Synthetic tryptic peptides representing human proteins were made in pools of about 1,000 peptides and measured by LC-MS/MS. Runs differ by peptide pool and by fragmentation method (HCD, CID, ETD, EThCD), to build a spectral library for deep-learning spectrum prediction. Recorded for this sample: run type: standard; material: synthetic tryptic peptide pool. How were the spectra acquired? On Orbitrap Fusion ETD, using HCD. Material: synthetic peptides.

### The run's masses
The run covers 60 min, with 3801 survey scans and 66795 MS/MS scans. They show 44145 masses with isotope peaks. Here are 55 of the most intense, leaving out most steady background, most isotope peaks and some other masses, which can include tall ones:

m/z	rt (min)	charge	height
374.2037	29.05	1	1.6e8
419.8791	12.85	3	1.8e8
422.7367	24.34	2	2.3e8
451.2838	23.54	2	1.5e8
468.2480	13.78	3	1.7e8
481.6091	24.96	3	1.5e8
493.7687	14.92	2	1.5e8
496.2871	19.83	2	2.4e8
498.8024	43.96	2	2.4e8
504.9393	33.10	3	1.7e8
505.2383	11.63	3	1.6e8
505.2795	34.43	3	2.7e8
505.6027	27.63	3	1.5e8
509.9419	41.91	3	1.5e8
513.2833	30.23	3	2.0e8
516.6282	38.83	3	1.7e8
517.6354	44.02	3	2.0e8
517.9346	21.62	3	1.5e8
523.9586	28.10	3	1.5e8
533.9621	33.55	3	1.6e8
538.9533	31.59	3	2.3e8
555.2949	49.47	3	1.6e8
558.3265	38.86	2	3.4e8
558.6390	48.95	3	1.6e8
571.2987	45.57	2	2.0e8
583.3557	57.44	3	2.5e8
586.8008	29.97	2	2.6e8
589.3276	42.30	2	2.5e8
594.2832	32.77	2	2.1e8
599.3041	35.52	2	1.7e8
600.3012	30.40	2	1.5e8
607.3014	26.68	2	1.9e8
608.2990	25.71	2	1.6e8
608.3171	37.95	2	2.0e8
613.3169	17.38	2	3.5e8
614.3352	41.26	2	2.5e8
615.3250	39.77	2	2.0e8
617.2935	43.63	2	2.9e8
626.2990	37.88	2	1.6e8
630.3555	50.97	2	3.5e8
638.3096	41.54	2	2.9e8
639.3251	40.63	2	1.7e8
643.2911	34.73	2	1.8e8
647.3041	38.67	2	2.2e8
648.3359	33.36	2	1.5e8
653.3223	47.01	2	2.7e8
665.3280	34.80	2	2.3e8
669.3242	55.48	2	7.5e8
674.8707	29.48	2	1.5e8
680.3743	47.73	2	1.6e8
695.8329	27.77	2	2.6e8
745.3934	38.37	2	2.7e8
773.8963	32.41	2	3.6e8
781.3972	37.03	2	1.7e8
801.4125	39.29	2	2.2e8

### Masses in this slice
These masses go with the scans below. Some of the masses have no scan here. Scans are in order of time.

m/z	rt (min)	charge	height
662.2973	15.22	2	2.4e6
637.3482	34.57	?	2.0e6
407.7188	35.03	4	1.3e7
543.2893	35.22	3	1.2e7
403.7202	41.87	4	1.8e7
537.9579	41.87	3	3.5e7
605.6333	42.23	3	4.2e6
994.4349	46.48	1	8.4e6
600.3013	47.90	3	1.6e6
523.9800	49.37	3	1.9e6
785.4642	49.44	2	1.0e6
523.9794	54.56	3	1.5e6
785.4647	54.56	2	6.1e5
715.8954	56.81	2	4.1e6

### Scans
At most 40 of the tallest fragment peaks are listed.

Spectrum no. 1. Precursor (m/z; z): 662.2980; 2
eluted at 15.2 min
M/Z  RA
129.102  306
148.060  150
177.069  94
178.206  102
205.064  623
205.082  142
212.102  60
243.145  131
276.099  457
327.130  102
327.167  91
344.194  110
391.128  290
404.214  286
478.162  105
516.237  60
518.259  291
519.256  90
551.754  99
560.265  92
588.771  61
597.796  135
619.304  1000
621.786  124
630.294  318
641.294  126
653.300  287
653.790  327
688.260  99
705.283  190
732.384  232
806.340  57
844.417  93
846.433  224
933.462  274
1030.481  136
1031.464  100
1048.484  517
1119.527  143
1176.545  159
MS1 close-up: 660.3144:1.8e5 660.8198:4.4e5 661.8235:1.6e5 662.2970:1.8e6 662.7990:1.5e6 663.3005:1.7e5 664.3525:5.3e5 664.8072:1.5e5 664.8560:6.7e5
Possible sequences:
1. M[Oxidation]GADSNITNKAGE 0.99
Fragment assignments: 148.060 -> y1, 177.069 -> a2, 205.064 -> b2, 205.082 -> y2, 212.102 -> b3-CH4SO, 243.145 -> int NK, 276.099 -> b3, 327.130 -> b4-CH4SO, 344.194 -> int TNK, 391.128 -> b4, 404.214 -> y4, 478.162 -> b5, 516.237 -> b10-NH3 2+, 518.259 -> y5, 519.256 -> y5 isotope, 551.754 -> b11-NH3 2+, 560.265 -> b11 2+, 588.771 -> b12 2+, 619.304 -> y6, 630.294 -> parent-CH4SO 2+, 641.294 -> b7-CH4SO, 653.300 -> parent-H2O 2+, 653.790 -> parent-NH3 2+, 688.260 -> b7-NH3, 705.283 -> b7, 732.384 -> y7, 806.340 -> b8, 846.433 -> y8, 933.462 -> y9, 1030.481 -> b10-H2O, 1031.464 -> b10-NH3, 1048.484 -> b10, 1119.527 -> b11, 1176.545 -> b12

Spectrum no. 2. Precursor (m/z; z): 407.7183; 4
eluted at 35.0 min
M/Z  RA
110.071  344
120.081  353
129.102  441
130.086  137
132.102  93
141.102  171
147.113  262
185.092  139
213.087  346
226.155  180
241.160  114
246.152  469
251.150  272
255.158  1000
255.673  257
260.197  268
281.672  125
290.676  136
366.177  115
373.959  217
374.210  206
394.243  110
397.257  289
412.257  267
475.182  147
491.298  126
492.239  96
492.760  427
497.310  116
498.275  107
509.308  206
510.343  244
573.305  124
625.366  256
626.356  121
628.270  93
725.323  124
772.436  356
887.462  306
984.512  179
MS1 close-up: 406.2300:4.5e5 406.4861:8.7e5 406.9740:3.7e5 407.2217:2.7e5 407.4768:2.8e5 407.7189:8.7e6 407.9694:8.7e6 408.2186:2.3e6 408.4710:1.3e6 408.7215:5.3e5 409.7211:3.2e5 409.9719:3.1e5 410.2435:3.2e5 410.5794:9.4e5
Possible sequences:
1. APKISM[Oxidation]PDFDLHLK 0.99
Fragment assignments: 110.071 -> imm H, 120.081 -> imm F, 129.102 -> y1-H2O, 130.086 -> y1-NH3, 141.102 -> a2, 147.113 -> y1, 185.092 -> int PD-CO, 213.087 -> int PD, 226.155 -> int PK, 251.150 -> int LH, 255.673 -> y4 2+, 260.197 -> y2, 366.177 -> int DLH, 397.257 -> y3, 475.182 -> int PDFD, 492.760 -> y8 2+, 497.310 -> b5, 510.343 -> y4, 573.305 -> int PKISM[Oxidation], 625.366 -> y5, 725.323 -> int PDFDLH, 772.436 -> y6, 887.462 -> y7, 984.512 -> y8

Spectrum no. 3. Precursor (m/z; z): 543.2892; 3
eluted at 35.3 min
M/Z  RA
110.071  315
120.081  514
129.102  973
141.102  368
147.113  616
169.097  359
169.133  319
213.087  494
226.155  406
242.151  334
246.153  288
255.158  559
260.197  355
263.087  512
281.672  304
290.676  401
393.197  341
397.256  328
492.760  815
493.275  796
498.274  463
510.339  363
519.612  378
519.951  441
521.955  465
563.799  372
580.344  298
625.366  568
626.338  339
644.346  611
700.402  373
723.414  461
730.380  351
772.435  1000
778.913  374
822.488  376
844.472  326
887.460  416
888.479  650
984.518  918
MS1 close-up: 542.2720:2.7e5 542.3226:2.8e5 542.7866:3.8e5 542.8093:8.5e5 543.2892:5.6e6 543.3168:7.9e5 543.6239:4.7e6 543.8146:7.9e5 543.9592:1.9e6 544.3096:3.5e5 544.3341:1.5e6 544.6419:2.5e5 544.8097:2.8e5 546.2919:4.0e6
The same neutral mass as scan 2, at another charge and at about the same time. Recurring here: scan 2's y2, y3, y4, y5, y6, y7, y8 and y8 2+.
Possible sequences:
1. APKISM[Oxidation]PDFDLHLK 0.99
Fragment assignments: 110.071 -> imm H, 120.081 -> imm F, 129.102 -> y1-H2O, 141.102 -> a2, 147.113 -> y1, 169.097 -> b2, 213.087 -> int PD, 226.155 -> int PK, 260.197 -> y2, 397.256 -> y3, 492.760 -> y8 2+, 510.339 -> y4, 519.612 -> y13 3+, 519.951 -> y13 3+ isotope, 521.955 -> parent-CH4SO 3+, 580.344 -> b6-CH4SO, 625.366 -> y5, 626.338 -> b6-H2O, 644.346 -> b6, 730.380 -> y12 2+, 772.435 -> y6, 778.913 -> y13 2+, 887.460 -> y7, 984.518 -> y8

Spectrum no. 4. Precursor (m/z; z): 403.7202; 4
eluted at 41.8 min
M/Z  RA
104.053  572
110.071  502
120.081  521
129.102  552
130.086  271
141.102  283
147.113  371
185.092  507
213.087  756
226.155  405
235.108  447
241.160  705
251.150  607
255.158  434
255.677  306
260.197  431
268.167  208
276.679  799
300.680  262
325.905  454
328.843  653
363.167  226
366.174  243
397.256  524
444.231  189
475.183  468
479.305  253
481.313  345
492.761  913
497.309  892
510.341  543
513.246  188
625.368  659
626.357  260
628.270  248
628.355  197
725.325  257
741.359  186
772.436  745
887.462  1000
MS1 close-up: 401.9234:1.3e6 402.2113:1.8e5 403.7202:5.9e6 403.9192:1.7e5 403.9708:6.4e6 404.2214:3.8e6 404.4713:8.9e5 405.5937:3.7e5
Compared with scan 2, the neutral mass is about 15.99 Da lighter. Shared peaks include scan 2's y2, y3, y4, y4 2+, y5, y6, y7 and y8 2+.
Possible sequences:
1. APKISMPDFDLHLK 0.99
Fragment assignments: 104.053 -> imm M, 110.071 -> imm H, 120.081 -> imm F, 129.102 -> y1-H2O, 130.086 -> y1-NH3, 141.102 -> a2, 147.113 -> y1, 185.092 -> int PD-CO, 213.087 -> int PD, 226.155 -> int PK, 251.150 -> int LH, 255.677 -> y4 2+, 260.197 -> y2, 328.843 -> y8 3+, 366.174 -> int DLH, 397.256 -> y3, 444.231 -> y7 2+, 475.183 -> int PDFD, 492.761 -> y8 2+, 497.309 -> b5, 510.341 -> y4, 513.246 -> int FDLH, 625.368 -> y5, 628.355 -> b6, 725.325 -> int PDFDLH, 772.436 -> y6, 887.462 -> y7

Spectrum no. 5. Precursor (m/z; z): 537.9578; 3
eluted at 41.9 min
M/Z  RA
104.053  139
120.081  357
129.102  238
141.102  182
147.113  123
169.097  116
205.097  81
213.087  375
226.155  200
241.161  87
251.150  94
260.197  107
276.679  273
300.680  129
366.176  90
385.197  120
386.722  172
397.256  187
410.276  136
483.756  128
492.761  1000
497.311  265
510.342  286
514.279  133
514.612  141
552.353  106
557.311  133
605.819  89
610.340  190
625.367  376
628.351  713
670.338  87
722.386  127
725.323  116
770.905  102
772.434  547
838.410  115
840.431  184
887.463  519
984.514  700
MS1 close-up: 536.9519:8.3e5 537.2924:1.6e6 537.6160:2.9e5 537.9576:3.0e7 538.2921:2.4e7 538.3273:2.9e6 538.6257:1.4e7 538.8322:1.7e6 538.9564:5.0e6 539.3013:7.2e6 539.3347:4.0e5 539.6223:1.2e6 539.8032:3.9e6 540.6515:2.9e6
The same neutral mass as scan 4, at another charge and at about the same time. The peaks in common include that scan's y1, y2, y3, y4, y5, y6, y7 and y8 2+.
Possible sequences:
1. APKISMPDFDLHLK 0.99
Fragment assignments: 104.053 -> imm M, 120.081 -> imm F, 129.102 -> y1-H2O, 141.102 -> a2, 147.113 -> y1, 169.097 -> b2, 213.087 -> int PD, 226.155 -> int PK, 251.150 -> int LH, 260.197 -> y2, 366.176 -> int DLH, 386.722 -> y6 2+, 397.256 -> y3, 410.276 -> b4, 483.756 -> y8-H2O 2+, 492.761 -> y8 2+, 497.311 -> b5, 510.342 -> y4, 514.279 -> y13 3+, 514.612 -> y13 3+ isotope, 557.311 -> int PKISM, 610.340 -> b6-H2O, 625.367 -> y5, 628.351 -> b6, 722.386 -> y12 2+, 725.323 -> int PDFDLH, 770.905 -> y13 2+, 772.434 -> y6, 840.431 -> b8, 887.463 -> y7, 984.514 -> y8

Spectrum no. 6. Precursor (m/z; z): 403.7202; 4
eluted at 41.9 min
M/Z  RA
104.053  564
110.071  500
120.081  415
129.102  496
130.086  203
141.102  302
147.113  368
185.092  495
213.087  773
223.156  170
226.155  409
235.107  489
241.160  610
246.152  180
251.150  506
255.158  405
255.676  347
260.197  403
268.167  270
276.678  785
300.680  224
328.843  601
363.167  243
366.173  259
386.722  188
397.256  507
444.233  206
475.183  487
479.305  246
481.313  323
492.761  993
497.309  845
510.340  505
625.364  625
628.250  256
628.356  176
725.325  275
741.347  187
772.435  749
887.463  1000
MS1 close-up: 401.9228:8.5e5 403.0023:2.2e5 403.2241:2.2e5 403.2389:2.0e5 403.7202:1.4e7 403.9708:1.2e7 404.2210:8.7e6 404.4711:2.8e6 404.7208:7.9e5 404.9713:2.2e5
Same precursor as scan 4 and at about the same time. The peaks in common include scan 4's y4, y4 2+, y5, y6, y7, y7 2+, y8 2+ and y8 3+.
Possible sequences:
1. APKISMPDFDLHLK 0.99
Fragment assignments: 104.053 -> imm M, 110.071 -> imm H, 120.081 -> imm F, 129.102 -> y1-H2O, 130.086 -> y1-NH3, 141.102 -> a2, 147.113 -> y1, 185.092 -> int PD-CO, 213.087 -> int PD, 223.156 -> int LH-CO, 226.155 -> int PK, 251.150 -> int LH, 255.676 -> y4 2+, 260.197 -> y2, 328.843 -> y8 3+, 366.173 -> int DLH, 386.722 -> y6 2+, 397.256 -> y3, 444.233 -> y7 2+, 475.183 -> int PDFD, 492.761 -> y8 2+, 497.309 -> b5, 510.340 -> y4, 625.364 -> y5, 725.325 -> int PDFDLH, 772.435 -> y6, 887.463 -> y7

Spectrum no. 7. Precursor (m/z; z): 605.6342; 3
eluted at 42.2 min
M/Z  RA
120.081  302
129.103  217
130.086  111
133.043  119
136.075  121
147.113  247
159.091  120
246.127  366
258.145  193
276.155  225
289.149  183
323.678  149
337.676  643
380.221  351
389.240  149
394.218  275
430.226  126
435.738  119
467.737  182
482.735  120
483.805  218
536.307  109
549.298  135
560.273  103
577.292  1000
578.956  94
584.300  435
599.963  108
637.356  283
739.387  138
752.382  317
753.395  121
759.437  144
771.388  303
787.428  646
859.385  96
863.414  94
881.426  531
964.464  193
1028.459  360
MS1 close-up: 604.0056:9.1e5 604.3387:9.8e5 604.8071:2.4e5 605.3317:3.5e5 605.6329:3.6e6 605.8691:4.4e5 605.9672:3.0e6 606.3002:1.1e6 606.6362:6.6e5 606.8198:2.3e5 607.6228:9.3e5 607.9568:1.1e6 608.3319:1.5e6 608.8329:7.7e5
Possible sequences:
1. C[Carbamidomethyl]IRFPLM[Oxidation]EDTFIEK 0.99
Fragment assignments: 120.081 -> imm F, 129.103 -> y1-H2O, 130.086 -> y1-NH3, 133.043 -> a1, 147.113 -> y1, 246.127 -> a2, 258.145 -> y2-H2O, 276.155 -> y2, 289.149 -> b4 2+, 337.676 -> b5 2+, 389.240 -> y3, 394.218 -> b6 2+, 430.226 -> b3, 467.737 -> b7 2+, 536.307 -> y4, 549.298 -> a4, 577.292 -> b4, 584.300 -> parent-CH4SO 3+, 599.963 -> parent-NH3 3+, 637.356 -> y5, 739.387 -> y12-CH4SO 2+, 752.382 -> y6, 753.395 -> y6 isotope, 759.437 -> a6, 771.388 -> y12 2+, 787.428 -> b6, 863.414 -> y7-H2O, 881.426 -> y7, 964.464 -> y8-CH4SO, 1028.459 -> y8

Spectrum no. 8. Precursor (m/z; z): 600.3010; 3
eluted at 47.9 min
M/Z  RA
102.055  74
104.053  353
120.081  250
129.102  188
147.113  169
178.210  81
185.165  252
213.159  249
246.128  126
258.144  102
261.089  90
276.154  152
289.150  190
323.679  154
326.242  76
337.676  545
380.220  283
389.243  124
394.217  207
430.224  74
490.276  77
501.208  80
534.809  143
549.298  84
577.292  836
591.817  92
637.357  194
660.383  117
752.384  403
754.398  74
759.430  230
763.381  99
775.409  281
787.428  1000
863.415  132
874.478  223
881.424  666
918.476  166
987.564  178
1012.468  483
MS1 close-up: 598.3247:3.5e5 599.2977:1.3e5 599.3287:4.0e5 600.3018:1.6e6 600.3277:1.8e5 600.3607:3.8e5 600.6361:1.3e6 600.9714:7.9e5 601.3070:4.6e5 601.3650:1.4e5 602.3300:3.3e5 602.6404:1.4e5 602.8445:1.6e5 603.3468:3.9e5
Against scan 7, this peptide measures about 16.00 Da lighter. The peaks in common include scan 7's b6, b6 2+, y1, y2, y3, y5, y6 and y7. Shifted by that mass, divided by the ion's charge: that scan's y8 to 1012.468, y12 2+ to 763.381.
Possible sequences:
1. C[Carbamidomethyl]IRFPLMEDTFIEK 0.99
Fragment assignments: 102.055 -> imm E, 104.053 -> imm M, 120.081 -> imm F, 129.102 -> y1-H2O, 147.113 -> y1, 246.128 -> a2, 258.144 -> y2-H2O, 261.089 -> int ME, 276.154 -> y2, 289.150 -> b4 2+, 337.676 -> b5 2+, 389.243 -> y3, 394.217 -> b6 2+, 430.224 -> b3, 549.298 -> a4, 577.292 -> b4, 637.357 -> y5, 752.384 -> y6, 759.430 -> a6, 763.381 -> y12 2+, 787.428 -> b6, 863.415 -> y7-H2O, 881.424 -> y7, 918.476 -> b7, 1012.468 -> y8

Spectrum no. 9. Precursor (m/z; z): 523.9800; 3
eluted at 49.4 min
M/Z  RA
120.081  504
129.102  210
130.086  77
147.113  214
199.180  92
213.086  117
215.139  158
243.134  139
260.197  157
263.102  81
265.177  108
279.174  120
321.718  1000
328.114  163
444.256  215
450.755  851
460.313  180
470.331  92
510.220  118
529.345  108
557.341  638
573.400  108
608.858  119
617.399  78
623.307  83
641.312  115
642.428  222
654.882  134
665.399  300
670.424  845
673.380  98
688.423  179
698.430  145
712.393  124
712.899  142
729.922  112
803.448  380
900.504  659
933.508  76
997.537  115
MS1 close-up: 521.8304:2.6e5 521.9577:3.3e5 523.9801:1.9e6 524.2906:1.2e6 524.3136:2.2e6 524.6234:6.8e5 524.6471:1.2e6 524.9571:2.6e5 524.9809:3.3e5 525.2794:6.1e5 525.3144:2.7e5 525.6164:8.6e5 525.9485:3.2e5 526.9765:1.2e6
Possible sequences:
1. SSLRLIPDDLSLLK 0.99
Fragment assignments: 129.102 -> y1-H2O, 130.086 -> y1-NH3, 147.113 -> y1, 213.086 -> int PD, 260.197 -> y2, 279.174 -> b5 2+, 328.114 -> int PDD, 444.256 -> b4, 450.755 -> y8 2+, 460.313 -> y4, 529.345 -> a5, 557.341 -> b5, 573.400 -> y5, 641.312 -> int PDDLSL, 642.428 -> a6, 670.424 -> b6, 688.423 -> y6, 698.430 -> y12 2+, 803.448 -> y7, 900.504 -> y8, 997.537 -> b9

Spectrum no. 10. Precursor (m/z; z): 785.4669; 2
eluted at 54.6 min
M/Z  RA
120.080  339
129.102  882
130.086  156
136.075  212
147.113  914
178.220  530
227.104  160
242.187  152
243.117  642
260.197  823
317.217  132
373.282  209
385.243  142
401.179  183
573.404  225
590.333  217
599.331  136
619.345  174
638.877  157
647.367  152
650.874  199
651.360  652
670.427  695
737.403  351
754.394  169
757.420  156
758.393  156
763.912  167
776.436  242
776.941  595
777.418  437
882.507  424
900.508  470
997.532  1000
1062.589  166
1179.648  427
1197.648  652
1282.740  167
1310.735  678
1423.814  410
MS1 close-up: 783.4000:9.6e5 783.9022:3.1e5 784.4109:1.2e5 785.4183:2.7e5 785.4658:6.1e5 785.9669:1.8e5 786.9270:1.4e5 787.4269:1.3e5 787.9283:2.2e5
The same neutral mass as scan 9, at another charge, but 5 min later. Shared peaks include scan 9's b6, b9, y1, y2, y5 and y8.
Possible sequences:
1. SSLRLIPDDLSLLK 0.99
Fragment assignments: 129.102 -> y1-H2O, 130.086 -> y1-NH3, 147.113 -> y1, 242.187 -> y2-H2O, 260.197 -> y2, 373.282 -> y3, 573.404 -> y5, 599.331 -> b11 2+, 670.427 -> b6, 882.507 -> b8, 900.508 -> y8, 997.532 -> b9, 1179.648 -> b11-H2O, 1197.648 -> b11, 1282.740 -> a12, 1310.735 -> b12, 1423.814 -> b13

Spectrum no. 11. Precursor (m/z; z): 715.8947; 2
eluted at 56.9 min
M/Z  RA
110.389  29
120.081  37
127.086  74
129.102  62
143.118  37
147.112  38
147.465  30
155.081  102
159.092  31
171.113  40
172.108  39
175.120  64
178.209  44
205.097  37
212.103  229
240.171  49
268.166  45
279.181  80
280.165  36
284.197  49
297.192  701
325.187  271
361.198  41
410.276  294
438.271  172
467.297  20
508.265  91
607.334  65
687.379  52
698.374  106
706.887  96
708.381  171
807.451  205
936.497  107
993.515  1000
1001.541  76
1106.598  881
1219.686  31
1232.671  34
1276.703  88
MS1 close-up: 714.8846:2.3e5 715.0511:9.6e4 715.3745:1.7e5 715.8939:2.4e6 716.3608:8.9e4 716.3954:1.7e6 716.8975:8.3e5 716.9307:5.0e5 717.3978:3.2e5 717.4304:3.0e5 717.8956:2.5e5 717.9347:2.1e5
Possible sequences:
1. GPGILGEVTVFWR 0.99
Fragment assignments: 120.081 -> imm F, 127.086 -> a2, 143.118 -> int GI-CO, 155.081 -> b2, 159.092 -> imm W, 171.113 -> int GI, 175.120 -> y1, 212.103 -> b3, 268.166 -> int PGI, 284.197 -> int GIL, 297.192 -> a4, 325.187 -> b4, 361.198 -> y2, 410.276 -> a5, 438.271 -> b5, 508.265 -> y3, 607.334 -> y4, 687.379 -> y12 2+, 706.887 -> parent-H2O 2+, 708.381 -> y5, 807.451 -> y6, 936.497 -> y7, 993.515 -> y8, 1106.598 -> y9, 1219.686 -> y10, 1276.703 -> y11

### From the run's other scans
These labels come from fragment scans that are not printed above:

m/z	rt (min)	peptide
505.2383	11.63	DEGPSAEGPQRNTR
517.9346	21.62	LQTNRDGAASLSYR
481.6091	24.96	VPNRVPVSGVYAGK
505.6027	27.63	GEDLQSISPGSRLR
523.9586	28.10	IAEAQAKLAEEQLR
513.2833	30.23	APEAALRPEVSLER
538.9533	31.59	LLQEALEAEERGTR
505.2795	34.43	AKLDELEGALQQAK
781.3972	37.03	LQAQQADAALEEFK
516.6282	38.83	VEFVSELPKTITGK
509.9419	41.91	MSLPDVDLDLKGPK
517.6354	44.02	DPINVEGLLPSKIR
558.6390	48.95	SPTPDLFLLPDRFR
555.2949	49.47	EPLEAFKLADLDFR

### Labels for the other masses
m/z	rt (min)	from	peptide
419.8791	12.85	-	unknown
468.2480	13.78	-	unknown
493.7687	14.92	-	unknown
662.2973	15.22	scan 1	M[Oxidation]GADSNITNKAGE
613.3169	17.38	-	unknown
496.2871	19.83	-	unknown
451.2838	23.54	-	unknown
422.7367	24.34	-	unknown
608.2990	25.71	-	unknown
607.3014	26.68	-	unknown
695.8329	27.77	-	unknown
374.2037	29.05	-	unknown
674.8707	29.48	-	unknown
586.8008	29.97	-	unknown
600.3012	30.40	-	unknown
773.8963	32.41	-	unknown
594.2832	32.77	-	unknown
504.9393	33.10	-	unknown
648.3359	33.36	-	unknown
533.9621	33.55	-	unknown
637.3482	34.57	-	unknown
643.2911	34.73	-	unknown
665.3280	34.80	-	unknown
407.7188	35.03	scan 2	APKISM[Oxidation]PDFDLHLK
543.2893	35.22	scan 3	APKISM[Oxidation]PDFDLHLK
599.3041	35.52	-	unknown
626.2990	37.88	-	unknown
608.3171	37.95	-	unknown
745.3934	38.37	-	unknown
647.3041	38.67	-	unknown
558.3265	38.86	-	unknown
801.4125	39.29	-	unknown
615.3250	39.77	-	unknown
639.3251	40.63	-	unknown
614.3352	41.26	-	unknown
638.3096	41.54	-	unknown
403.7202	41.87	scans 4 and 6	APKISMPDFDLHLK
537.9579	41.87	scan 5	APKISMPDFDLHLK
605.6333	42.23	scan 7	C[Carbamidomethyl]IRFPLM[Oxidation]EDTFIEK
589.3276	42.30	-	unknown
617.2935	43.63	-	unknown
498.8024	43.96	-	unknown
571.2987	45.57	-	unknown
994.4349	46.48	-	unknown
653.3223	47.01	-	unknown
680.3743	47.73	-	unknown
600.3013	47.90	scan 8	C[Carbamidomethyl]IRFPLMEDTFIEK
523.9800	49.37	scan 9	SSLRLIPDDLSLLK
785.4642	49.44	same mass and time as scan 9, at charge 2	SSLRLIPDDLSLLK
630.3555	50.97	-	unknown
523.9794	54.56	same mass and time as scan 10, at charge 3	SSLRLIPDDLSLLK
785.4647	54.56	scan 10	SSLRLIPDDLSLLK
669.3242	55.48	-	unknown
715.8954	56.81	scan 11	GPGILGEVTVFWR
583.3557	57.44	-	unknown